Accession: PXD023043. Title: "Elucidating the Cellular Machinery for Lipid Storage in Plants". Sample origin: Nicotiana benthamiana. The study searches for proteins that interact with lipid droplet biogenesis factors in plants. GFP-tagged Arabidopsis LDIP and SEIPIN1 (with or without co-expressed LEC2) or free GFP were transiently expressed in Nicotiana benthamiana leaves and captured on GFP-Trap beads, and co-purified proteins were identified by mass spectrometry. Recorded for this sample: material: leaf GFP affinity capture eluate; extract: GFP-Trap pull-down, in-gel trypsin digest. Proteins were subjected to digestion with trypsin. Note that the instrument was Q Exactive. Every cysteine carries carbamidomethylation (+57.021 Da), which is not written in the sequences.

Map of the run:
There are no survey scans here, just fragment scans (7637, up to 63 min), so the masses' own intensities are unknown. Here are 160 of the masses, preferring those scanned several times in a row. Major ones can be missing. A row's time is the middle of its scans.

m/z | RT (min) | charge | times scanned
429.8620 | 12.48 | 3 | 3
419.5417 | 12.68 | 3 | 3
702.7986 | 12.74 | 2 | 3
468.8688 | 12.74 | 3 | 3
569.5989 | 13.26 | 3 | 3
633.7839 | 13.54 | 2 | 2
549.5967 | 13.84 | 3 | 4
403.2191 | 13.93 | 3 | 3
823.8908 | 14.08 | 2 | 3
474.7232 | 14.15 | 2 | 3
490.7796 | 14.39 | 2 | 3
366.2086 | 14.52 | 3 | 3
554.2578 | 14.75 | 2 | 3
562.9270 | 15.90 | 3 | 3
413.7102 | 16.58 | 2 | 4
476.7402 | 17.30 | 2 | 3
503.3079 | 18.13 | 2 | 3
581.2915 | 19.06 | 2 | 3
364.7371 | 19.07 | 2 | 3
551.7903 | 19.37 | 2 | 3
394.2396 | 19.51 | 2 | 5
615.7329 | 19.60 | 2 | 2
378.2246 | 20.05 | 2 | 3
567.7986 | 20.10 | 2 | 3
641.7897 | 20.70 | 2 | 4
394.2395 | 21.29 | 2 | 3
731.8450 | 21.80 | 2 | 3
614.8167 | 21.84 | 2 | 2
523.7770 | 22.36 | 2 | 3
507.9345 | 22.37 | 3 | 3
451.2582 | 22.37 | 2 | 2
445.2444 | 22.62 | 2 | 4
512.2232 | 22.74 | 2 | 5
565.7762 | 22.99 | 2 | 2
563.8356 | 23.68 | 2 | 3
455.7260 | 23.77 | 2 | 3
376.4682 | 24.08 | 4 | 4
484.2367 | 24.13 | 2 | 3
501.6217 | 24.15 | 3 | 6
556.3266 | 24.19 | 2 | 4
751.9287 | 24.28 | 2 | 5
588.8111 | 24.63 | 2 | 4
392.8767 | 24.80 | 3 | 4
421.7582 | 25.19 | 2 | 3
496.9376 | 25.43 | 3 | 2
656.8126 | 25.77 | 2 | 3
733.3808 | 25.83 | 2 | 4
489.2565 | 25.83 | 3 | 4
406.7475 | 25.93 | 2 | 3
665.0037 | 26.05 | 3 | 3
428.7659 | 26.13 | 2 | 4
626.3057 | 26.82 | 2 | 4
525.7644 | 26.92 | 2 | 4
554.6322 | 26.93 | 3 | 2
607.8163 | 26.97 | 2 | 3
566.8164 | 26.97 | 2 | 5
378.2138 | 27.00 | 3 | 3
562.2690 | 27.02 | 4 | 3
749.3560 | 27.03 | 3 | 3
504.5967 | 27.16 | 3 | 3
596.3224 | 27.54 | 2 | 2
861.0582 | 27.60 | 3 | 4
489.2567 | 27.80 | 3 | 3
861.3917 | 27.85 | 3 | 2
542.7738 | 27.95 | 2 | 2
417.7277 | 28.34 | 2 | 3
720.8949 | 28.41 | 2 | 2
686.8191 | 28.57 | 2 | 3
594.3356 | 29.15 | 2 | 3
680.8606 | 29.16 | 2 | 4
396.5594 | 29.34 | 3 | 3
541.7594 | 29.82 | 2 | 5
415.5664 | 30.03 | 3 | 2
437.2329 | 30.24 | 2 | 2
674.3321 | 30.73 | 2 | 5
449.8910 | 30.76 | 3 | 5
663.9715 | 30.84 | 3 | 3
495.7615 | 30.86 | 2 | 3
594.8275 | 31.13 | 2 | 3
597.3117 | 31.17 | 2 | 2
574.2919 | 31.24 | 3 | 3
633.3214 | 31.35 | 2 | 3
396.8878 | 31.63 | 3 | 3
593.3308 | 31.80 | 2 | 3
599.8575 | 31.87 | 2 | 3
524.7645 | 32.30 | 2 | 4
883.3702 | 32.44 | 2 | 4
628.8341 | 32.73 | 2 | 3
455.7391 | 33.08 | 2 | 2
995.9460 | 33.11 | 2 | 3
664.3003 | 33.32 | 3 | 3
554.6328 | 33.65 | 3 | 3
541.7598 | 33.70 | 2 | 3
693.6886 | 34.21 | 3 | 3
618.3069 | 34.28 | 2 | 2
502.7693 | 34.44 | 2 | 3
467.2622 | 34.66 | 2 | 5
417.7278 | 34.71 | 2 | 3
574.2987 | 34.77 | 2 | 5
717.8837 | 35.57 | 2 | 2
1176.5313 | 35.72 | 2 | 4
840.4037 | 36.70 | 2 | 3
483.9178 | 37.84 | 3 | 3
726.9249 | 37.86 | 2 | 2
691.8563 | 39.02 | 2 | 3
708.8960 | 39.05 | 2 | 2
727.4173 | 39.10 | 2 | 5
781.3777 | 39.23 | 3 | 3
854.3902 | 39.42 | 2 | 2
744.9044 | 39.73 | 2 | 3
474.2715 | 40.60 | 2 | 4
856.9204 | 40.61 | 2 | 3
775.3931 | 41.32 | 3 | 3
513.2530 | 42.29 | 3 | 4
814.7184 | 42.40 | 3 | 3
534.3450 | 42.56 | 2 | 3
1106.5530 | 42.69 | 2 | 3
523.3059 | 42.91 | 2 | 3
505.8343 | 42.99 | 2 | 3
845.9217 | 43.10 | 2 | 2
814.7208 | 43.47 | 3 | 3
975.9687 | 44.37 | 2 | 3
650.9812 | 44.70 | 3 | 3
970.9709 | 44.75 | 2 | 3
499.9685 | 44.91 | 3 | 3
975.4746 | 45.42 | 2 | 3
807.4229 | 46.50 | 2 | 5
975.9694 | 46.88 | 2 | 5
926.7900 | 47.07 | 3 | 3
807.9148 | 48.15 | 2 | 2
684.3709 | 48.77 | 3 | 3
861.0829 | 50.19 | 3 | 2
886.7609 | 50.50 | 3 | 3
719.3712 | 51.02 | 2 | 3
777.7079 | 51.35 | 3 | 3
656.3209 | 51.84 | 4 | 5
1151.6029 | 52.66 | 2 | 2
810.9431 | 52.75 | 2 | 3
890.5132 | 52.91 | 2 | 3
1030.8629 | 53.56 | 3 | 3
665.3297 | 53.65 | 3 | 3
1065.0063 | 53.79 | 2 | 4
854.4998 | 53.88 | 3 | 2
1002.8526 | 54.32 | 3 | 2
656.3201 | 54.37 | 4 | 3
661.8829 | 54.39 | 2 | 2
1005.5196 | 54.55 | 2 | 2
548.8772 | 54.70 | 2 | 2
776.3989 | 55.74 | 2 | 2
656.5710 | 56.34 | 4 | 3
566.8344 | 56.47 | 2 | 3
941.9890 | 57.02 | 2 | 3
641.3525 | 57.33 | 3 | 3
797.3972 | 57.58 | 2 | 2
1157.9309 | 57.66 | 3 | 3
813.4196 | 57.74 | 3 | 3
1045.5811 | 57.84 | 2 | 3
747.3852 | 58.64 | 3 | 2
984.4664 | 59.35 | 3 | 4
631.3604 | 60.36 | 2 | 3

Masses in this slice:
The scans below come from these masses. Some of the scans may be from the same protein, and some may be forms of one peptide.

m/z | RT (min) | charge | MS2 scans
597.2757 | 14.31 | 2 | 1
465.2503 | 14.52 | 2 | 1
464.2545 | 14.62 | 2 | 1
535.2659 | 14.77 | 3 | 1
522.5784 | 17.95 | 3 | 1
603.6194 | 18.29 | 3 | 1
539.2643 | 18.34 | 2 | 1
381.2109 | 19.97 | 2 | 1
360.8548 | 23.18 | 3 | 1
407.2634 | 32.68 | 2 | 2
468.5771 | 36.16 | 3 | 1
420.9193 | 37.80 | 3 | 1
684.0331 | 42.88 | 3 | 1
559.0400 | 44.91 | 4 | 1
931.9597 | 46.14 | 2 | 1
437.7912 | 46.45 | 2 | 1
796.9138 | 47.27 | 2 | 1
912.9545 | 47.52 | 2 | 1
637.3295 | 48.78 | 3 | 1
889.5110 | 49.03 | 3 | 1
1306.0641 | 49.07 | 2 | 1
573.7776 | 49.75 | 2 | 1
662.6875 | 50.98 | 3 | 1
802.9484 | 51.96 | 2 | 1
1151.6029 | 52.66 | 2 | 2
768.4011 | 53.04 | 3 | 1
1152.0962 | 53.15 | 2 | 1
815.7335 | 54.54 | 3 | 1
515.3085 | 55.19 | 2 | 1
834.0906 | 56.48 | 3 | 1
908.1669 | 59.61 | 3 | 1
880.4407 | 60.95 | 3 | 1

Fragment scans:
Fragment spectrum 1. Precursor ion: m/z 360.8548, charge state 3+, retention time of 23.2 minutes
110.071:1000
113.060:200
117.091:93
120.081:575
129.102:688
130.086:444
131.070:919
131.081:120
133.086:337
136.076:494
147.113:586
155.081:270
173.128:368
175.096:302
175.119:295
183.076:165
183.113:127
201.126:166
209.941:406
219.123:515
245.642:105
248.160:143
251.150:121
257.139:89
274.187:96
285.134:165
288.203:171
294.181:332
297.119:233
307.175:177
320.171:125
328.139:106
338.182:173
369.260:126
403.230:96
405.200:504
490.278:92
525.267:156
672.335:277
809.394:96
Sequences that fit:
#1 ASLHFYNTK (almost certain)
Source protein: cysteine desulfurase (LOC104232356, A0A1U7X2E5, Nicotiana sylvestris)
Peak labels: immonium H = 110.071, immonium F = 120.081, y1-H2O = 129.102, y1-NH3 = 130.086, a2 = 131.081, immonium Y = 136.076, y1 = 147.113, y2 = 248.160, int. SLH-H2O = 320.171, int. SLH = 338.182, y6++ = 405.200, y4 = 525.267, y5 = 672.335, y6 = 809.394

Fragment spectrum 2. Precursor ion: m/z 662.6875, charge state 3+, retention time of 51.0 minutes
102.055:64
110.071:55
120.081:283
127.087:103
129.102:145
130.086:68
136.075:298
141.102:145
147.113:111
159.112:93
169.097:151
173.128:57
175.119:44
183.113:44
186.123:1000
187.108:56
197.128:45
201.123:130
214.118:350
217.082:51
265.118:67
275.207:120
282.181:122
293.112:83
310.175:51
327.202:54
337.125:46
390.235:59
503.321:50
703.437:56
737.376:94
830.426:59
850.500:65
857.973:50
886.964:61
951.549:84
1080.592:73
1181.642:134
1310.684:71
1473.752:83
Sequences that fit:
#1 NVISVYETETFSLIDKK (almost certain)
Source protein: Eukaryotic translation initiation factor 3 subunit B (LOC104232838, A0A1U7WWX5, Nicotiana sylvestris)
Peak labels: immonium E = 102.055, immonium F = 120.081, y1-H2O = 129.102, y1-NH3 = 130.086, immonium Y = 136.075, y1 = 147.113, int. IS-CO = 173.128, int. IS-H2O = 183.113, a2 = 186.123, y3-NH3++ = 187.108, int. IS = 201.123, b2 = 214.118, int. YE-CO = 265.118, y2 = 275.207, int. YE = 293.112, b3-NH3 = 310.175, b3 = 327.202, y3 = 390.235, y4 = 503.321, y6 = 703.437, y12++ = 737.376, y14++ = 830.426, y7 = 850.500, y15++ = 886.964, y8 = 951.549, y9 = 1080.592, y10 = 1181.642, y11 = 1310.684, y12 = 1473.752

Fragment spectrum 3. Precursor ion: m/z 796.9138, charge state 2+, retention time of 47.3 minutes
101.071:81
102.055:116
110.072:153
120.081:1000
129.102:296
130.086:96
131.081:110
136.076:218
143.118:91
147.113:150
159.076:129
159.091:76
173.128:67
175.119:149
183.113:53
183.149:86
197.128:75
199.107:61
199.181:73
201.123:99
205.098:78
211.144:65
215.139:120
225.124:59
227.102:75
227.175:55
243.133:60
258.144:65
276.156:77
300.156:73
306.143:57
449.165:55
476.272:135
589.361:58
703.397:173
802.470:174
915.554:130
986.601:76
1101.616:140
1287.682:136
Sequences that fit:
#1 SAFGEDALVNLSIEK (almost certain)
Source protein: Coatomer subunit beta (LOC104230387, A0A1U7WSC0, Nicotiana sylvestris)
Peak labels: immonium E = 102.055, immonium F = 120.081, y1-H2O = 129.102, y1-NH3 = 130.086, a2 = 131.081, y1 = 147.113, b2 = 159.076, int. LS-CO = 173.128, int. LS-H2O = 183.113, int. LS = 201.123, int. FG = 205.098, int. IE-CO = 215.139, int. IE-H2O = 225.124, int. IE = 243.133, y2-H2O = 258.144, y2 = 276.156, int. DAL = 300.156, b3 = 306.143, int. FGED = 449.165, y4 = 476.272, y5 = 589.361, y6 = 703.397, y7 = 802.470, y8 = 915.554, y9 = 986.601, y10 = 1101.616, y12 = 1287.682

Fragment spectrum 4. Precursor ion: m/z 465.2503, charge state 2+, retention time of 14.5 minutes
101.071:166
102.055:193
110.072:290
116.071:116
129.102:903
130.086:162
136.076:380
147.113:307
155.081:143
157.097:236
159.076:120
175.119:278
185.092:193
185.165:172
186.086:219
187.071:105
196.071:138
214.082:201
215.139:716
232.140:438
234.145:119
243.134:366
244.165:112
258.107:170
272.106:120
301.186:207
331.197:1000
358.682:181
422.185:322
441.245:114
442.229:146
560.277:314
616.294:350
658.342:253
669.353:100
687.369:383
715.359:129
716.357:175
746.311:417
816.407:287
Sequences that fit:
#1 LEEVQPSK (almost certain)
Source protein: Coatomer subunit beta (LOC104230387, A0A1U7WSC0, Nicotiana sylvestris)
Peak labels: immonium Q = 101.071, immonium E = 102.055, y1-H2O = 129.102, y1-NH3 = 130.086, y1 = 147.113, a2 = 215.139, y2 = 234.145, b2 = 243.134, y3 = 331.197, y4-H2O = 441.245, y4-NH3 = 442.229, y6-H2O = 669.353, y6 = 687.369, y7 = 816.407

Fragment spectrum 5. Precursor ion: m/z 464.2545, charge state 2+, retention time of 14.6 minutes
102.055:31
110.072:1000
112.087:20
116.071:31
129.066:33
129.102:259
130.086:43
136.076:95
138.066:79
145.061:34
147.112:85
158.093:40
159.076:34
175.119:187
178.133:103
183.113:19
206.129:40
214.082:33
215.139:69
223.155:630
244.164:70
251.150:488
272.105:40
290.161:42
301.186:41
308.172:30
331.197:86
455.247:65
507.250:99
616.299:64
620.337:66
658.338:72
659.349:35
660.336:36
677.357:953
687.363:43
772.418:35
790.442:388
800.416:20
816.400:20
Sequences that fit:
#1 HLGISSSAR (almost certain)
Source protein: cysteine desulfurase (LOC104232356, A0A1U7X2E5, Nicotiana sylvestris)
Peak labels: immonium H = 110.072, immonium R-NH3 = 112.087, y1-NH3 = 158.093, int. SA = 159.076, y1 = 175.119, a2 = 223.155, b2 = 251.150, b3-H2O = 290.161, b3 = 308.172, p-H2O++ = 455.247, y5 = 507.250, y6 = 620.337, y7-H2O = 659.349, y7-NH3 = 660.336, y7 = 677.357, y8 = 790.442

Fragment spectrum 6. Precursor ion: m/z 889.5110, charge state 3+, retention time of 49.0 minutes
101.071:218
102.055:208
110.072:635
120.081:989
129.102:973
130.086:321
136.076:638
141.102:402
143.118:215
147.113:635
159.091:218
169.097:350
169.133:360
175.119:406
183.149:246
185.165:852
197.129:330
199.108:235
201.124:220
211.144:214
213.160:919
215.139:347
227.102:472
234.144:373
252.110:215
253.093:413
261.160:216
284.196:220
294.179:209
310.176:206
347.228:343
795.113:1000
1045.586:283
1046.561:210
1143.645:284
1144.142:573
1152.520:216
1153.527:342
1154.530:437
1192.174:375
Sequences that fit:
#1 LVAPPVYVLNAQTLDKEQGIAVLSK (highly likely)
Source protein: Eukaryotic translation initiation factor 2 subunit alpha-like (LOC104220038, A0A1U7VS02, Nicotiana sylvestris)
Peak labels: immonium Q = 101.071, immonium E = 102.055, y1-H2O = 129.102, y1-NH3 = 130.086, immonium Y = 136.076, y1 = 147.113, a2 = 185.165, b2 = 213.160, y4-NH3++ = 215.139, y2 = 234.144, b3 = 284.196, int. PPV = 294.179, y3 = 347.228, y22+++ = 795.113, y19++ = 1045.586, y21++ = 1143.645, y21++ 13C = 1144.142, y22++ = 1192.174

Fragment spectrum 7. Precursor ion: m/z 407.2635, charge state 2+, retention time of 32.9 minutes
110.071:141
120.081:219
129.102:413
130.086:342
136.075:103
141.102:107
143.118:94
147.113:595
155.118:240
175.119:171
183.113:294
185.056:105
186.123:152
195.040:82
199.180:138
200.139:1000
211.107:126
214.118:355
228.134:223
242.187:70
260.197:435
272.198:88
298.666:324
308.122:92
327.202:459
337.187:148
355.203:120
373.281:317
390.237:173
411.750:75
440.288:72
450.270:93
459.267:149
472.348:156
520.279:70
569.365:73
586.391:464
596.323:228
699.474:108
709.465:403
Sequences that fit:
#1 NLNVLLK (almost certain)
Source protein: 60S ribosomal protein L4-like (LOC104220005, A0A1U7VRV3, Nicotiana sylvestris)
Peak labels: y1-H2O = 129.102, y1-NH3 = 130.086, y1 = 147.113, int. NV-CO = 186.123, a2 = 200.139, b2-NH3 = 211.107, int. NV = 214.118, b2 = 228.134, y2-H2O = 242.187, y2 = 260.197, int. LNV = 327.202, y3 = 373.281, int. LNVL = 440.288, y4 = 472.348, y5-NH3 = 569.365, y5 = 586.391, y6 = 699.474

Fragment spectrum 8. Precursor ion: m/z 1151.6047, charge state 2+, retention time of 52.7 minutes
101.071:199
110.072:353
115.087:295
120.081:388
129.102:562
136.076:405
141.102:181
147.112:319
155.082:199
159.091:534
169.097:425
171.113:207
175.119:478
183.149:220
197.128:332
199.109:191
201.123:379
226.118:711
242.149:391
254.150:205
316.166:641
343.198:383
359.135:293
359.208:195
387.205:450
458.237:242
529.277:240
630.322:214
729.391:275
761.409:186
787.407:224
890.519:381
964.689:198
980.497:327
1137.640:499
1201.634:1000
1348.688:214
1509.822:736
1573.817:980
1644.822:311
Sequences that fit:
#1 AAVTPAFAPQFPGLNGLGISM[+15.9949]AR (highly likely)
Source protein: Germin-like protein (LOC104233238, A0A1U7WYB1, Nicotiana sylvestris)
Peak labels: immonium Q = 101.071, a2 = 115.087, immonium F = 120.081, y1 = 175.119, b3 = 242.149, int. PAF = 316.166, b4 = 343.198, int. PAFA = 387.205, b8 = 729.391, y15++ = 787.407, y19++ = 980.497, y12-CH4SO = 1137.640, y12 = 1201.634, y13 = 1348.688, y15-CH4SO = 1509.822, y15 = 1573.817, y16 = 1644.822

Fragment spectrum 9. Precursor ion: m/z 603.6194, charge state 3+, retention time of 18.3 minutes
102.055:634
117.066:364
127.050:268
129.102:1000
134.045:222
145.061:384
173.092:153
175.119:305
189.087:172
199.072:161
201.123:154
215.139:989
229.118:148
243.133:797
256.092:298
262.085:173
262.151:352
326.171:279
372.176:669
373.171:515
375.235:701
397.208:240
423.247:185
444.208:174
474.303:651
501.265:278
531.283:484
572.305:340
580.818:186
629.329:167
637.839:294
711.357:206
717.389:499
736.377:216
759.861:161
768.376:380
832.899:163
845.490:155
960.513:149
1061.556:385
Sequences that fit:
#1 GSENM[+15.9949]NVTDKNEVISR (almost certain)
Source protein: CCT-theta (LOC104241930, A0A1U7XZX0, Nicotiana sylvestris)
Peak labels: immonium E = 102.055, a2 = 117.066, b2-H2O = 127.050, b2 = 145.061, y1 = 175.119, int. VT = 201.123, int. EV = 229.118, b3-H2O = 256.092, int. NM[+15.9949] = 262.085, y2 = 262.151, y3 = 375.235, y7++ = 423.247, y4 = 474.303, y9++ = 531.283, y10-NH3++ = 572.305, y10++ = 580.818, y11-NH3++ = 629.329, y11++ = 637.839, y12++ = 711.357, y6 = 717.389, y13-CH4SO++ = 736.377, y13-NH3++ = 759.861, y13++ = 768.376, y14++ = 832.899, y7 = 845.490, y8 = 960.513, y9 = 1061.556

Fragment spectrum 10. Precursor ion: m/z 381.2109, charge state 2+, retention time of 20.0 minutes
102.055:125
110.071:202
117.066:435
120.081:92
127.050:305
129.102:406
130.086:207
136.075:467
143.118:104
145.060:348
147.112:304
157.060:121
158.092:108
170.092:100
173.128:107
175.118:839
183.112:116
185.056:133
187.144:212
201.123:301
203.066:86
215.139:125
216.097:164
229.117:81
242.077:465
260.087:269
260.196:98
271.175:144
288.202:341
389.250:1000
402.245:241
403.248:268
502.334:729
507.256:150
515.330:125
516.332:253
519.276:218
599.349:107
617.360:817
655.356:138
Sequences that fit:
#1 GSDLTIR (highly likely)
Source protein: Acetyl-coenzyme A carboxylase carboxyl transferase subunit beta, chloroplastic (accD, Q3C1J3, Nicotiana sylvestris)
Peak labels: a2 = 117.066, b2-H2O = 127.050, b2 = 145.060, y1-NH3 = 158.092, y1 = 175.118, int. SD-H2O = 185.056, int. LT-CO = 187.144, int. DL-CO = 201.123, int. SD = 203.066, int. LT = 215.139, int. DL = 229.117, b3-H2O = 242.077, b3 = 260.087, y2-NH3 = 271.175, y2 = 288.202, y3 = 389.250, y4 = 502.334, y5-H2O = 599.349, y5 = 617.360

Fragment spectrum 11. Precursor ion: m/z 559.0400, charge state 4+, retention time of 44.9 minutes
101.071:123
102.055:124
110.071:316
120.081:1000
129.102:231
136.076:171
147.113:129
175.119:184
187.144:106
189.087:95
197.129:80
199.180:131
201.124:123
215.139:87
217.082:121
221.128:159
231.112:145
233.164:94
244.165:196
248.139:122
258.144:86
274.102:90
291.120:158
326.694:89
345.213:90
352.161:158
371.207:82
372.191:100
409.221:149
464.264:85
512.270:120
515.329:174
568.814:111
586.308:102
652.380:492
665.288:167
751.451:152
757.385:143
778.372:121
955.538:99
Sequences that fit:
#1 DVHPTDIATFLDQQHGVAIR (highly likely)
Source protein: cysteine desulfurase (LOC104232356, A0A1U7X2E5, Nicotiana sylvestris)
Peak labels: immonium Q = 101.071, immonium H = 110.071, immonium F = 120.081, y1 = 175.119, int. TD-CO = 189.087, int. TD = 217.082, y6++ = 326.694, b3 = 352.161, y9++ = 512.270, y5 = 515.329, y10++ = 568.814, b6 = 665.288, b7 = 778.372

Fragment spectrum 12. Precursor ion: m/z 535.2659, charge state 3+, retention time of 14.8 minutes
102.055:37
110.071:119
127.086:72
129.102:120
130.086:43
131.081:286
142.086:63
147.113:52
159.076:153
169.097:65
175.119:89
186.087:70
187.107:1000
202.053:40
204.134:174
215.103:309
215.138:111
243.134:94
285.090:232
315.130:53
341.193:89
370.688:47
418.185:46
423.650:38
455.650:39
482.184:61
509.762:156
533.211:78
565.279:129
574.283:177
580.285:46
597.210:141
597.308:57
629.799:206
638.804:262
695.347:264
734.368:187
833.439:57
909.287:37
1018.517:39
Sequences that fit:
#1 DVIEEGQVHQQHGK (almost certain)
Source protein: Aquaporin PIP2-7 (LOC104231461, A0A1U7X799, Nicotiana sylvestris)
Peak labels: immonium E = 102.055, immonium H = 110.071, y1-H2O = 129.102, y1-NH3 = 130.086, y1 = 147.113, int. GQ = 186.087, a2 = 187.107, y2 = 204.134, b2 = 215.103, int. IE-CO = 215.138, int. IE = 243.134, int. EGQ = 315.130, y3 = 341.193, y9++ = 509.762, y10-H2O++ = 565.279, y10++ = 574.283, y5-NH3 = 580.285, y5 = 597.308, y11-H2O++ = 629.799, y11++ = 638.804, y12++ = 695.347, y6 = 734.368, y7 = 833.439, y9 = 1018.517

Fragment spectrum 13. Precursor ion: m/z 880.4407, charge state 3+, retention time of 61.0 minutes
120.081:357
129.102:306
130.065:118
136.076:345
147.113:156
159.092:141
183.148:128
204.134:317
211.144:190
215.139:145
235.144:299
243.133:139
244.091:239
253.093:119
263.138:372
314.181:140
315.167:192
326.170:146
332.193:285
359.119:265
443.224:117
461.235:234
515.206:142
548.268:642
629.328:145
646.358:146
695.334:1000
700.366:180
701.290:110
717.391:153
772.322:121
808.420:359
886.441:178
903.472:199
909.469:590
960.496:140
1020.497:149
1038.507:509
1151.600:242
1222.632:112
Sequences that fit:
#1 VYVGNLAWGVDQDALETLFSEQGK (almost certain)
Source protein: 29 kDa ribonucleoprotein A, chloroplastic (Q08935, Nicotiana sylvestris)
Peak labels: immonium F = 120.081, y1-H2O = 129.102, immonium Y = 136.076, y1 = 147.113, immonium W = 159.092, y2 = 204.134, int. TL = 215.139, a2 = 235.144, int. LE = 243.133, int. DQ = 244.091, b2 = 263.138, y3-H2O = 314.181, y3-NH3 = 315.167, y3 = 332.193, int. DQD = 359.119, y4-H2O = 443.224, y4 = 461.235, y5 = 548.268, b6-NH3 = 629.328, b6 = 646.358, y6 = 695.334, b7-NH3 = 700.366, b7 = 717.391, y7 = 808.420, b8-NH3 = 886.441, b8 = 903.472, y8 = 909.469, b9 = 960.496, y9-H2O = 1020.497, y9 = 1038.507, y10 = 1151.600, y11 = 1222.632

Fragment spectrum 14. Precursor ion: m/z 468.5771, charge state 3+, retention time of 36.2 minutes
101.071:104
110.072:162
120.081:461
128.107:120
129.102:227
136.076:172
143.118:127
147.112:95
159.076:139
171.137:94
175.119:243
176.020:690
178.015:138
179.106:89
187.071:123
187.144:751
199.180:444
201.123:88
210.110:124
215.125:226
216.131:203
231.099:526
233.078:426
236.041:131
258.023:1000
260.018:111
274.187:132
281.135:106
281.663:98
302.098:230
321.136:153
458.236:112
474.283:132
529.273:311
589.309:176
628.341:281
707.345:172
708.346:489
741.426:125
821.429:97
Sequences that fit:
#1 TLDADFLVASSHK (highly likely)
Source protein: cysteine desulfurase (LOC104232356, A0A1U7X2E5, Nicotiana sylvestris)
Peak labels: immonium H = 110.072, immonium F = 120.081, y1-H2O = 129.102, y1 = 147.112, a2 = 187.144, int. DAD = 302.098, y4 = 458.236, y5 = 529.273, y6 = 628.341, y7 = 741.426

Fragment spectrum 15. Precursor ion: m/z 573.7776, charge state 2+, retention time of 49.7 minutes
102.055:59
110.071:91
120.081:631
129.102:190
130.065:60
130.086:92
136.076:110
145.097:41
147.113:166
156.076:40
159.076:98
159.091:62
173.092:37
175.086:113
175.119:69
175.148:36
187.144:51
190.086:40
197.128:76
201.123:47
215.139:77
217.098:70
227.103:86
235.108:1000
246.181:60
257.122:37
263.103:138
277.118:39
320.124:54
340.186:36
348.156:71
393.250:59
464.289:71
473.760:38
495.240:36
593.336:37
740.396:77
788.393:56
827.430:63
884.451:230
Sequences that fit:
#1 DFGSFEAFVK (almost certain)
Source protein: a variant or close relative of Superoxide dismutase (LOC107805394, W0KRH1, Nicotiana tabacum)
Peak labels: immonium E = 102.055, immonium F = 120.081, y1-H2O = 129.102, y1-NH3 = 130.086, y1 = 147.113, a2 = 235.108, y2 = 246.181, b2 = 263.103, int. FE = 277.118, b3 = 320.124, int. FEA = 348.156, y3 = 393.250, y4 = 464.289, y6 = 740.396, y7 = 827.430, y8 = 884.451

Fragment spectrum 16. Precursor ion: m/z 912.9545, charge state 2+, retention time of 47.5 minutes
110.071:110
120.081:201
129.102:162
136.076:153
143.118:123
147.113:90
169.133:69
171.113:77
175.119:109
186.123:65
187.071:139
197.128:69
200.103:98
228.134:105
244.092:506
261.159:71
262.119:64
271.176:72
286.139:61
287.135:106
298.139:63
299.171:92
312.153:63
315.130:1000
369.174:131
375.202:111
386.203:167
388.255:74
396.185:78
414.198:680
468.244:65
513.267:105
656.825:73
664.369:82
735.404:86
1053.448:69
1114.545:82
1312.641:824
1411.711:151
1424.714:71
Sequences that fit:
#1 DAGAVVPTSYEAFEGAIK (almost certain)
Source protein: ATP citrate synthase (LOC104238819, A0A1U7XHS1, Nicotiana sylvestris)
Peak labels: immonium F = 120.081, y1-H2O = 129.102, immonium Y = 136.076, int. AV-CO = 143.118, y1 = 147.113, int. VP-CO = 169.133, int. AV = 171.113, b2 = 187.071, int. VP = 197.128, int. AGA = 200.103, int. GAV = 228.134, b3 = 244.092, int. PTS = 286.139, a4 = 287.135, int. AGAV = 299.171, b4 = 315.130, a5 = 386.203, y4 = 388.255, b5-H2O = 396.185, b5 = 414.198, b6 = 513.267, y12++ = 656.825, y6 = 664.369, y7 = 735.404, y10 = 1114.545, y12 = 1312.641, y13 = 1411.711

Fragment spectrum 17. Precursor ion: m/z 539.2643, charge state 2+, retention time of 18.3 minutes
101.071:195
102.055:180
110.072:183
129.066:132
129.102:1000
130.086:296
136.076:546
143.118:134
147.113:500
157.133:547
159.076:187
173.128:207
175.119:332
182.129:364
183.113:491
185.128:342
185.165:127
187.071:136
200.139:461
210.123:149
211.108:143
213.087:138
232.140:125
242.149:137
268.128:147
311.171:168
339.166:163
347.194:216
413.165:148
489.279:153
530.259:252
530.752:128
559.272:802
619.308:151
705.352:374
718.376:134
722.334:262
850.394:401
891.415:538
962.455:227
Sequences that fit:
#1 QVGAYPDAEK (almost certain)
Source protein: 60S ribosomal protein L4-like (LOC104220005, A0A1U7VRV3, Nicotiana sylvestris)
Peak labels: a1 = 101.071, immonium E = 102.055, int. GA = 129.066, y1-H2O = 129.102, y1-NH3 = 130.086, immonium Y = 136.076, y1 = 147.113, int. DA-CO = 159.076, int. DA = 187.071, a2 = 200.139, b2-H2O = 210.123, b2-NH3 = 211.108, int. PD = 213.087, b3-NH3 = 268.128, b4-NH3 = 339.166, y3 = 347.194, int. PDAE = 413.165, p-H2O++ = 530.259, p-NH3++ = 530.752, y5 = 559.272, y6 = 722.334, y8 = 850.394
Likely interfering peptide: LAGESESNLR, charge 2, m/z 538.27; its peaks: y1 = 175.119, b2 = 185.128, b3 = 242.149, y4 = 489.279, y6 = 705.352, y8 = 891.415, y9 = 962.455

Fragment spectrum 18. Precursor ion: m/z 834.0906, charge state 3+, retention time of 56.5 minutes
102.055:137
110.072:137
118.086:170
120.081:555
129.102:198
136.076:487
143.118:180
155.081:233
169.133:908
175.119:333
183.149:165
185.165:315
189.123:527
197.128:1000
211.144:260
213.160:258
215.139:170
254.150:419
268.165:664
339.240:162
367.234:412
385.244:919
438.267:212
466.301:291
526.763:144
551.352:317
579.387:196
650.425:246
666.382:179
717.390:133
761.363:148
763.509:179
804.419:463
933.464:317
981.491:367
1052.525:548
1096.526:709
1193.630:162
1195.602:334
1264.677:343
Sequences that fit:
#1 VSSTETGVIFGNIVYESSNVLER (highly likely)
Source protein: a variant or close relative of Coatomer subunit beta (LOC104230387, A0A1U7WSC0, Nicotiana sylvestris)
Peak labels: immonium E = 102.055, immonium F = 120.081, immonium Y = 136.076, y1 = 175.119, y6 = 717.390, b8 = 761.363, y7 = 804.419, y8 = 933.464, y9 = 1096.526, y10 = 1195.602

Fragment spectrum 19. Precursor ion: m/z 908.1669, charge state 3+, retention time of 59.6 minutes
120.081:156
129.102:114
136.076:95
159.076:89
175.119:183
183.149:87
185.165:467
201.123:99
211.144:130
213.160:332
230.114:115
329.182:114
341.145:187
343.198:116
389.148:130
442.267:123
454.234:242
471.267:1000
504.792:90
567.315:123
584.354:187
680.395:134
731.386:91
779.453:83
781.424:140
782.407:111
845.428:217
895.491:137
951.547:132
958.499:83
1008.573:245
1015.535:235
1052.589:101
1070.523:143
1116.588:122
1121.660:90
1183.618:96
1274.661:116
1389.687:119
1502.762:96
Sequences that fit:
#1 IVTGAPNEILLVLDGTTGLNM[+15.9949]LPQAR (almost certain)
Source protein: Cell division protein FtsY homolog, chloroplastic (LOC104212799, A0A1U7V239, Nicotiana sylvestris)
Peak labels: int. TG = 159.076, y1 = 175.119, int. LP-CO = 183.149, a2 = 185.165, int. VT = 201.123, int. LP = 211.144, b2 = 213.160, int. TGA = 230.114, int. VTGA = 329.182, int. PNE = 341.145, b5 = 442.267, y4-NH3 = 454.234, y4 = 471.267, y5-NH3 = 567.315, y5 = 584.354, int. PNEILL = 680.395, y6 = 731.386, b8 = 782.407, y7 = 845.428, b9 = 895.491, y8 = 958.499, b10 = 1008.573, y9 = 1015.535, y10-CH4SO = 1052.589, y10 = 1116.588, b11 = 1121.660, y12 = 1274.661, y13 = 1389.687, y14 = 1502.762

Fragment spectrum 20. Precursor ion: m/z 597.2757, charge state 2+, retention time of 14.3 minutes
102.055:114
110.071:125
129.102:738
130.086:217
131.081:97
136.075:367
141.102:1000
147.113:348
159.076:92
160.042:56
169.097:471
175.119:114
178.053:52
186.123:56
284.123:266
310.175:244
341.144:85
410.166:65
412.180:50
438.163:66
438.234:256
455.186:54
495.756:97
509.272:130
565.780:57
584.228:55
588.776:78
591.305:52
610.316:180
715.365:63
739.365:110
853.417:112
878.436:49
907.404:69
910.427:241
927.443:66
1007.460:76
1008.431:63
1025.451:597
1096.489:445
Sequences that fit: none found

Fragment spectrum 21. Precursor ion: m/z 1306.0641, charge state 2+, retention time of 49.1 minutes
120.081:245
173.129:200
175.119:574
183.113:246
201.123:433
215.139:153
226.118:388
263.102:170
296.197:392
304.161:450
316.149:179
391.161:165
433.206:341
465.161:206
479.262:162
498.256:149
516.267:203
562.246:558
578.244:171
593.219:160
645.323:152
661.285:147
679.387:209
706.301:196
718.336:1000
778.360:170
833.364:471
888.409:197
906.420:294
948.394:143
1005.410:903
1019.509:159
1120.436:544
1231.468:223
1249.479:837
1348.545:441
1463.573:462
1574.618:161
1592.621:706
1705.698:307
Sequences that fit:
#1 VTLSDFDQIEDVEDGDDGVEEER (almost certain)
Source protein: 29 kDa ribonucleoprotein A, chloroplastic (Q08935, Nicotiana sylvestris)
Peak labels: immonium F = 120.081, a2 = 173.129, y1 = 175.119, b2-H2O = 183.113, b2 = 201.123, int. TL = 215.139, int. DF = 263.102, b3-H2O = 296.197, y2 = 304.161, int. LSD = 316.149, int. FDQ = 391.161, y3 = 433.206, int. SDFD = 465.161, b5-H2O = 498.256, b5 = 516.267, y4 = 562.246, b6-H2O = 645.323, y6 = 718.336, b7 = 778.360, y7 = 833.364, b8-H2O = 888.409, b8 = 906.420, y8 = 948.394, y9 = 1005.410, b9 = 1019.509, y10 = 1120.436, y11-H2O = 1231.468, y11 = 1249.479, y12 = 1348.545, y13 = 1463.573, y14-H2O = 1574.618, y14 = 1592.621, y15 = 1705.698

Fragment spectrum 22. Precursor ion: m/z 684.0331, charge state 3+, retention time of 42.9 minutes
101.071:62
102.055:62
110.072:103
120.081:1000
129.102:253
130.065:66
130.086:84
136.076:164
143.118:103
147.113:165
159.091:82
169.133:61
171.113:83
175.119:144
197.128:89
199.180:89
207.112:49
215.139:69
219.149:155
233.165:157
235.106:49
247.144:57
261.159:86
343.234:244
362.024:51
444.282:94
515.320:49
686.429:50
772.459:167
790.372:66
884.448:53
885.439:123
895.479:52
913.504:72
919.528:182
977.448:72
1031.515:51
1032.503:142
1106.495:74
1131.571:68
Sequences that fit:
#1 KPSAVTAN[+0.9840]DFVFSGLATPVK (more likely than not)
Source protein: Germin-like protein (LOC104233238, A0A1U7WYB1, Nicotiana sylvestris), if the peptide is right
Peak labels: immonium F = 120.081, y1-H2O = 129.102, y1-NH3 = 130.086, int. AV-CO = 143.118, y1 = 147.113, int. PV-CO = 169.133, int. AV = 171.113, int. PV = 197.128, int. FS-CO = 207.112, int. FV-CO = 219.149, int. FS = 235.106, int. FV = 247.144, y3 = 343.234, y4 = 444.282, y5 = 515.320, y8 = 772.459, b9 = 885.439, y9 = 919.528, b10 = 1032.503, b11 = 1131.571

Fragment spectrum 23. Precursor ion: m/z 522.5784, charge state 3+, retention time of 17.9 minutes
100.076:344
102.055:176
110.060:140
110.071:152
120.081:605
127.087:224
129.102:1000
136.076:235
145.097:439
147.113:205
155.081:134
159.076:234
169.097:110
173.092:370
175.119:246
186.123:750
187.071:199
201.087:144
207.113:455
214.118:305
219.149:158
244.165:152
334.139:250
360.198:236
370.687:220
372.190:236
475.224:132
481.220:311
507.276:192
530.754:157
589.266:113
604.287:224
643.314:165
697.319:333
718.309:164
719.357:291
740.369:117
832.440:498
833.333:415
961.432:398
Sequences that fit:
#1 ATGEFVKDENDANR (almost certain)
Source protein: a variant or close relative of Coatomer subunit beta (LOC104230387, A0A1U7WSC0, Nicotiana sylvestris)
Peak labels: immonium E = 102.055, immonium F = 120.081, a2 = 145.097, b2-H2O = 155.081, b2 = 173.092, y1 = 175.119, int. GEF = 334.139, y3 = 360.198, y4 = 475.224, y8++ = 481.220, y9++ = 530.754, y5 = 589.266, y10++ = 604.287, y12++ = 697.319, y6 = 718.309, y7 = 833.333, y8 = 961.432

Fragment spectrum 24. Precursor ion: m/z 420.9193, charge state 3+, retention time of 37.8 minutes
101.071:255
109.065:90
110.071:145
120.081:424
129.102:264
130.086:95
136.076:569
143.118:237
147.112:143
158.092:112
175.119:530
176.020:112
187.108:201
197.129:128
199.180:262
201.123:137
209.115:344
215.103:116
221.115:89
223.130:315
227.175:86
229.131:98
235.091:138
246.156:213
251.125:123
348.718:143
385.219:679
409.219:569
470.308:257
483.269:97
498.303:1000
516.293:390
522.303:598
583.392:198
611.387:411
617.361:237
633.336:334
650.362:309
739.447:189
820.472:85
Sequences that fit:
#1 RVELLQLYAR (almost certain)
Source protein: ATP citrate synthase (LOC104238819, A0A1U7XHS1, Nicotiana sylvestris)
Peak labels: immonium Q = 101.071, b2-NH3++ = 120.081, immonium Y = 136.076, y1-NH3 = 158.092, y1 = 175.119, int. LL-CO = 199.180, int. LL = 227.175, y2-NH3 = 229.131, y2 = 246.156, b3 = 385.219, y3 = 409.219, a4 = 470.308, b4 = 498.303, y4 = 522.303, a5 = 583.392, b5 = 611.387, y5-NH3 = 633.336, y5 = 650.362, b6 = 739.447

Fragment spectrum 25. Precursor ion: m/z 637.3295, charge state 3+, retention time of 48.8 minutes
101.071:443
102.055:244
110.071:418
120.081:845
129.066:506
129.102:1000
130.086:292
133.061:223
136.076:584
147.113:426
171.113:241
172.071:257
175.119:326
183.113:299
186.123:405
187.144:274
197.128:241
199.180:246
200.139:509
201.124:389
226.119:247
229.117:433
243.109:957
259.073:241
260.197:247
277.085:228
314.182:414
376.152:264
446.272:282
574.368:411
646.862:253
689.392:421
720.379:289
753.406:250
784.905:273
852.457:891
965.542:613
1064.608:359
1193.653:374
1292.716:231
Sequences that fit:
#1 AGNVEM[+15.9949]VEVIYDKLTGR (almost certain)
Source protein: 29 kDa ribonucleoprotein A, chloroplastic (Q08935, Nicotiana sylvestris)
Peak labels: a2 = 101.071, immonium E = 102.055, b2 = 129.066, immonium Y = 136.076, int. GN = 172.071, y1 = 175.119, int. VE-CO = 201.124, int. VE = 229.117, b3 = 243.109, int. EM[+15.9949]-H2O = 259.073, int. EM[+15.9949] = 277.085, int. VEM[+15.9949] = 376.152, y4 = 446.272, y5 = 574.368, y11++ = 646.862, y6 = 689.392, y12++ = 720.379, y13++ = 784.905, y7 = 852.457, y8 = 965.542, y9 = 1064.608, y10 = 1193.653, y11 = 1292.716

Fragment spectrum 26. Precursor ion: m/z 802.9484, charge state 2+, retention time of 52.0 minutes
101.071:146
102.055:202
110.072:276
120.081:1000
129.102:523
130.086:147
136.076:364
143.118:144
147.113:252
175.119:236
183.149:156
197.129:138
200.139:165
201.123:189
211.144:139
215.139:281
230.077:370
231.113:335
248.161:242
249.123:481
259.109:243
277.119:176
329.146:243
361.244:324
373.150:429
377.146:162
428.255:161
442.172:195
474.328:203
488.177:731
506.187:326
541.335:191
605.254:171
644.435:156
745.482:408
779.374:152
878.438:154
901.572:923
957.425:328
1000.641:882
Sequences that fit:
#1 EFNDVVGVTGLILTK (almost certain)
Source protein: Cell division protein FtsY homolog, chloroplastic (LOC104212799, A0A1U7V239, Nicotiana sylvestris)
Peak labels: a1 = 102.055, immonium F = 120.081, y1-H2O = 129.102, y1-NH3 = 130.086, y1 = 147.113, int. LT-H2O = 197.129, int. VT = 201.123, int. LT = 215.139, int. ND = 230.077, y2 = 248.161, a2 = 249.123, b2-H2O = 259.109, b2 = 277.119, int. NDV = 329.146, y3 = 361.244, b3-H2O = 373.150, int. FND = 377.146, y4 = 474.328, b4-H2O = 488.177, b4 = 506.187, b5 = 605.254, y6 = 644.435, y7 = 745.482, y9 = 901.572, y10 = 1000.641

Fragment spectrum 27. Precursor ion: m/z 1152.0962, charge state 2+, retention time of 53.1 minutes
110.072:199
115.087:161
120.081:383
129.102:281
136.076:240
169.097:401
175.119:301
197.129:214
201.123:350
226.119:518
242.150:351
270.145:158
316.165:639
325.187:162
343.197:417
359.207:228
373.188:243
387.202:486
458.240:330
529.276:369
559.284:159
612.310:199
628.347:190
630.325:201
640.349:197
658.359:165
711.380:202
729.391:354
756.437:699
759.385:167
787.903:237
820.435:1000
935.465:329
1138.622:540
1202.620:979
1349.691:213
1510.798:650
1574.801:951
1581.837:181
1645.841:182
Against scan 8, this peptide measures about 0.98 Da heavier. Shared peaks include scan 8's b3, b4, b8 and y1. Shifted by that mass, divided by the ion's charge: that scan's y12 to 1202.620, y13 to 1349.691, y15 to 1574.801, y15++ to 787.903, y16 to 1645.841.
Sequences that fit:
#1 AAVTPAFAPQFPGLN[+0.9840]GLGISM[+15.9949]AR (highly likely)
Source protein: Germin-like protein (LOC104233238, A0A1U7WYB1, Nicotiana sylvestris)
Peak labels: a2 = 115.087, immonium F = 120.081, int. PA = 169.097, y1 = 175.119, int. VT = 201.123, int. PQ = 226.119, b3 = 242.150, int. TPA = 270.145, int. PAF = 316.165, b4-H2O = 325.187, b4 = 343.197, int. PQF = 373.188, int. PAFA = 387.202, int. PAFAPQ = 612.310, b7-H2O = 640.349, b7 = 658.359, b8-H2O = 711.380, b8 = 729.391, y8-CH4SO = 756.437, y15++ = 787.903, y8 = 820.435, y9 = 935.465, y12-CH4SO = 1138.622, y12 = 1202.620, y13 = 1349.691, y15-CH4SO = 1510.798, y15 = 1574.801, y16-CH4SO = 1581.837, y16 = 1645.841

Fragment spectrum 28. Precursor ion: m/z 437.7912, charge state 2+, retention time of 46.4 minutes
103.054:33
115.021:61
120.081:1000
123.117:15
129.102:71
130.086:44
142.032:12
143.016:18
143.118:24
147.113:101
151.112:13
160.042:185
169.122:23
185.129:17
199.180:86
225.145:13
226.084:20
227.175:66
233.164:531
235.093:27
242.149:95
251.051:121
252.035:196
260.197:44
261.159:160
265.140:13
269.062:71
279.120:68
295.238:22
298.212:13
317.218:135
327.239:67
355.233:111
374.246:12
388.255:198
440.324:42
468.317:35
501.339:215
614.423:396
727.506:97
Sequences that fit:
#1 FLILAGLK (almost certain)
Source protein: Eukaryotic translation initiation factor 3 subunit B (LOC104232838, A0A1U7WWX5, Nicotiana sylvestris)
Peak labels: immonium F = 120.081, y1-H2O = 129.102, y1-NH3 = 130.086, y1 = 147.113, int. LA = 185.129, int. LI-CO = 199.180, int. LI = 227.175, a2 = 233.164, int. LAG = 242.149, y2 = 260.197, b2 = 261.159, int. ILA = 298.212, y3 = 317.218, int. ILAG = 355.233, b3 = 374.246, y4 = 388.255, y5 = 501.339, y6 = 614.423, y7 = 727.506

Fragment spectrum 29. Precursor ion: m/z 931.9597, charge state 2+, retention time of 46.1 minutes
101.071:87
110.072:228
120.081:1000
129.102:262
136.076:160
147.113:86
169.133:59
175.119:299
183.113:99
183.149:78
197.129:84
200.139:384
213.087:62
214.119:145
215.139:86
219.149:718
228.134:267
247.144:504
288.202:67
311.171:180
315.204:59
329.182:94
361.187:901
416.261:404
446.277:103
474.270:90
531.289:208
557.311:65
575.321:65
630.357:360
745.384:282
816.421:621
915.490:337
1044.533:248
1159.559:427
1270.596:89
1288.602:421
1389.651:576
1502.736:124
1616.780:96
Sequences that fit:
#1 FVNLTEDEVADVDQLR (almost certain)
Source protein: cysteine desulfurase (LOC104232356, A0A1U7X2E5, Nicotiana sylvestris)
Peak labels: immonium Q = 101.071, immonium F = 120.081, y1 = 175.119, int. LT-H2O = 197.129, int. NL-CO = 200.139, int. VN = 214.119, int. LT = 215.139, a2 = 219.149, int. NL = 228.134, b2 = 247.144, y2 = 288.202, int. NLT-H2O = 311.171, int. NLT = 329.182, b3 = 361.187, y3 = 416.261, a4 = 446.277, b4 = 474.270, y4 = 531.289, b5-H2O = 557.311, b5 = 575.321, y5 = 630.357, y6 = 745.384, y7 = 816.421, y8 = 915.490, y9 = 1044.533, y10 = 1159.559, y11-H2O = 1270.596, y11 = 1288.602, y12 = 1389.651, y13 = 1502.736, y14 = 1616.780

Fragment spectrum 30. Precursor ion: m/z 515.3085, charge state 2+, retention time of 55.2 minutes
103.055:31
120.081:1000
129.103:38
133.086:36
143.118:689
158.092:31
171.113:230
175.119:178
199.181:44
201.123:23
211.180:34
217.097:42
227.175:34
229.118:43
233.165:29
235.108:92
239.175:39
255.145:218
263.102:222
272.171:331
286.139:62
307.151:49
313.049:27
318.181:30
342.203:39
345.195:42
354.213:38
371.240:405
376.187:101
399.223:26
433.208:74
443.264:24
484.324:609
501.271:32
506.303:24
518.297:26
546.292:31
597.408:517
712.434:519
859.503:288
Sequences that fit:
#1 GLFDLIVPR (almost certain)
Source protein: Acetyl-coenzyme A carboxylase carboxyl transferase subunit beta, chloroplastic (accD, Q3C1J3, Nicotiana sylvestris)
Peak labels: immonium F = 120.081, a2 = 143.118, y1-NH3 = 158.092, b2 = 171.113, y1 = 175.119, int. LI-CO = 199.181, int. DL-CO = 201.123, int. LI = 227.175, int. DL = 229.118, int. FD-CO = 235.108, y2-NH3 = 255.145, int. FD = 263.102, y2 = 272.171, b3 = 318.181, int. DLI = 342.203, y3-NH3 = 354.213, y3 = 371.240, int. LFD = 376.187, b4 = 433.208, y4 = 484.324, p-H2O++ = 506.303, a5 = 518.297, b5 = 546.292, y5 = 597.408, y6 = 712.434, y7 = 859.503

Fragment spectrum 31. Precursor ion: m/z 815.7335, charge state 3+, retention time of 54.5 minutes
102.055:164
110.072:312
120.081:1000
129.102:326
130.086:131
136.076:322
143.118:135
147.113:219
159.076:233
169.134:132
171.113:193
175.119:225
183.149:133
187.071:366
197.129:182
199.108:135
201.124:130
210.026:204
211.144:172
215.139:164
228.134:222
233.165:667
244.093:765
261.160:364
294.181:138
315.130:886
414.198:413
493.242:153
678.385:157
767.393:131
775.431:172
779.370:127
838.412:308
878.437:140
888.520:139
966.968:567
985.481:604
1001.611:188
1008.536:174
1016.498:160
Compared with scan 16, the neutral mass is about 620.28 Da heavier. The peaks in common include that scan's b2, b3, b4, b5 and y1. Moved by the same mass, divided by the ion's charge: scan 16's y4 to 1008.536 (y9 here), y12++ to 966.968 (y17++ here).
Sequences that fit:
#1 DAGAVVPTSYEAFEGAIKDTFEK (highly likely)
Source protein: a variant or close relative of ATP citrate synthase (LOC104238819, A0A1U7XHS1, Nicotiana sylvestris)
Peak labels: immonium E = 102.055, immonium F = 120.081, y1-H2O = 129.102, y1-NH3 = 130.086, immonium Y = 136.076, int. AV-CO = 143.118, y1 = 147.113, a2 = 159.076, int. VP-CO = 169.134, int. AV = 171.113, b2 = 187.071, int. VP = 197.129, int. PT = 199.108, int. GAV = 228.134, b3 = 244.093, b4 = 315.130, b5 = 414.198, y6 = 767.393, y17++ = 966.968, y9 = 1008.536, y18++ = 1016.498

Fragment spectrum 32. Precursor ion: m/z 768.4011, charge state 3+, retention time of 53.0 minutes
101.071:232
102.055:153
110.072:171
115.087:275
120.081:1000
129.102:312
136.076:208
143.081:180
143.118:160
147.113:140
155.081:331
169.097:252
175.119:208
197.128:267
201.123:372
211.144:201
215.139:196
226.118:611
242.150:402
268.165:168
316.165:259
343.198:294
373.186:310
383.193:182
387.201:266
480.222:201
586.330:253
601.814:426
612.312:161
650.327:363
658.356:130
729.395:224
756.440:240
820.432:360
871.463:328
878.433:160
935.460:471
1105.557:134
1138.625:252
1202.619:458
The same neutral mass as scan 27, in a different charge state and at about the same time. Shared peaks include scan 27's b3, b4, b7, b8, y1, y8, y9 and y12.
Sequences that fit:
#1 AAVTPAFAPQFPGLN[+0.9840]GLGISM[+15.9949]AR (almost certain)
Source protein: Germin-like protein (LOC104233238, A0A1U7WYB1, Nicotiana sylvestris)
Peak labels: immonium Q = 101.071, a2 = 115.087, immonium F = 120.081, b2 = 143.081, int. PG = 155.081, int. PA = 169.097, y1 = 175.119, int. VT = 201.123, int. PQ = 226.118, b3 = 242.150, int. PGL = 268.165, int. PAF = 316.165, b4 = 343.198, int. PQF = 373.186, int. PGLN[+0.9840] = 383.193, int. PAFA = 387.201, y4 = 480.222, y6-CH4SO = 586.330, y12++ = 601.814, int. PAFAPQ = 612.312, y6 = 650.327, b7 = 658.356, b8 = 729.395, y8-CH4SO = 756.440, y8 = 820.432, y9-CH4SO = 871.463, y9 = 935.460, y11 = 1105.557, y12-CH4SO = 1138.625, y12 = 1202.619

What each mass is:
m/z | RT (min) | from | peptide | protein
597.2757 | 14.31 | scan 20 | unassigned | -
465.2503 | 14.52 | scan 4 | LEEVQPSK | Coatomer subunit beta (A0A1U7WSC0)
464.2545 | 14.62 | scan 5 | HLGISSSAR | cysteine desulfurase (A0A1U7X2E5)
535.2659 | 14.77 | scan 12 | DVIEEGQVHQQHGK | Aquaporin PIP2-7 (A0A1U7X799)
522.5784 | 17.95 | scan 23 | ATGEFVKDENDANR | a variant or close relative of Coatomer subunit beta (A0A1U7WSC0)
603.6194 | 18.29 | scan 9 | GSENM[+15.9949]NVTDKNEVISR | CCT-theta (A0A1U7XZX0)
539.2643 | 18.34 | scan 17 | QVGAYPDAEK | 60S ribosomal protein L4-like (A0A1U7VRV3)
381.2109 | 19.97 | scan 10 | GSDLTIR | accD
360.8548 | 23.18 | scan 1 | ASLHFYNTK | cysteine desulfurase (A0A1U7X2E5)
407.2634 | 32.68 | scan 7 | NLNVLLK | 60S ribosomal protein L4-like (A0A1U7VRV3)
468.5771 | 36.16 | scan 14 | TLDADFLVASSHK | cysteine desulfurase (A0A1U7X2E5)
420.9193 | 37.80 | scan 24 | RVELLQLYAR | ATP citrate synthase (A0A1U7XHS1)
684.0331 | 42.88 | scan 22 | KPSAVTAN[+0.9840]DFVFSGLATPVK (uncertain) | Germin-like protein (A0A1U7WYB1), if the peptide is right
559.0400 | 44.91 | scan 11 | DVHPTDIATFLDQQHGVAIR | cysteine desulfurase (A0A1U7X2E5)
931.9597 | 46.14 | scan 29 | FVNLTEDEVADVDQLR | cysteine desulfurase (A0A1U7X2E5)
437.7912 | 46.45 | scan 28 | FLILAGLK | Eukaryotic translation initiation factor 3 subunit B (A0A1U7WWX5)
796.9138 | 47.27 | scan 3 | SAFGEDALVNLSIEK | Coatomer subunit beta (A0A1U7WSC0)
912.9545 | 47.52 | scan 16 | DAGAVVPTSYEAFEGAIK | ATP citrate synthase (A0A1U7XHS1)
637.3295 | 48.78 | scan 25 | AGNVEM[+15.9949]VEVIYDKLTGR | 29 kDa ribonucleoprotein A, chloroplastic (Q08935)
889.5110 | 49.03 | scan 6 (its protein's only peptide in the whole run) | LVAPPVYVLNAQTLDKEQGIAVLSK | Eukaryotic translation initiation factor 2 subunit alpha-like (A0A1U7VS02) (rests on one peptide)
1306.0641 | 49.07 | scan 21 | VTLSDFDQIEDVEDGDDGVEEER | 29 kDa ribonucleoprotein A, chloroplastic (Q08935)
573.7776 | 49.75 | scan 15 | DFGSFEAFVK | a variant or close relative of Superoxide dismutase (W0KRH1)
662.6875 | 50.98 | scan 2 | NVISVYETETFSLIDKK | Eukaryotic translation initiation factor 3 subunit B (A0A1U7WWX5)
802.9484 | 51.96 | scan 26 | EFNDVVGVTGLILTK | Cell division protein FtsY homolog, chloroplastic (A0A1U7V239)
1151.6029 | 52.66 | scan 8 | AAVTPAFAPQFPGLNGLGISM[+15.9949]AR | Germin-like protein (A0A1U7WYB1)
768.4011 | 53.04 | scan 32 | AAVTPAFAPQFPGLN[+0.9840]GLGISM[+15.9949]AR | Germin-like protein (A0A1U7WYB1)
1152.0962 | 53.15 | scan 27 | AAVTPAFAPQFPGLN[+0.9840]GLGISM[+15.9949]AR | Germin-like protein (A0A1U7WYB1)
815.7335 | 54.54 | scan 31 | DAGAVVPTSYEAFEGAIKDTFEK | a variant or close relative of ATP citrate synthase (A0A1U7XHS1)
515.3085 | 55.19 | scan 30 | GLFDLIVPR | accD
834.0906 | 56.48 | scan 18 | VSSTETGVIFGNIVYESSNVLER | a variant or close relative of Coatomer subunit beta (A0A1U7WSC0)
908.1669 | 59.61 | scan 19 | IVTGAPNEILLVLDGTTGLNM[+15.9949]LPQAR | Cell division protein FtsY homolog, chloroplastic (A0A1U7V239)
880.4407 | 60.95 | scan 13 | VYVGNLAWGVDQDALETLFSEQGK | 29 kDa ribonucleoprotein A, chloroplastic (Q08935)

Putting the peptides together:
- Scans 1, 5, 11, 14 and 29: 5 peptides of cysteine desulfurase (LOC104232356, A0A1U7X2E5, Nicotiana sylvestris). These scans cover residues 205-220, 276-288, 407-426 and 438-455 of its 476 residues.
- Scans 2 and 28: 2 peptides of Eukaryotic translation initiation factor 3 subunit B (LOC104232838, A0A1U7WWX5, Nicotiana sylvestris). These scans cover residues 341-357 and 525-532 of its 724 residues.
- Scans 3, 4, 18 and 23: 4 peptides of Coatomer subunit beta (LOC104230387, A0A1U7WSC0, Nicotiana sylvestris) or of its close relatives.
- Scans 7 and 17: 2 peptides of 60S ribosomal protein L4-like (LOC104220005, A0A1U7VRV3, Nicotiana sylvestris). These scans cover residues 176-185 and 326-332 of its 405 residues.
- Scans 10 and 30: 2 peptides of Acetyl-coenzyme A carboxylase carboxyl transferase subunit beta, chloroplastic (accD, Q3C1J3, Nicotiana sylvestris). These scans cover residues 205-211 and 460-468 of its 495 residues.
- Scans 13, 21 and 25: 3 peptides of 29 kDa ribonucleoprotein A, chloroplastic (Q08935, Nicotiana sylvestris). These scans cover residues 59-81, 110-126 and 190-213 of its 273 residues.
- Scans 16, 24 and 31: 3 peptides of ATP citrate synthase (LOC104238819, A0A1U7XHS1, Nicotiana sylvestris) or of its close relatives.
- Scans 19 and 26: 2 peptides of Cell division protein FtsY homolog, chloroplastic (LOC104212799, A0A1U7V239, Nicotiana sylvestris). These scans cover residues 284-324 of its 371 residues.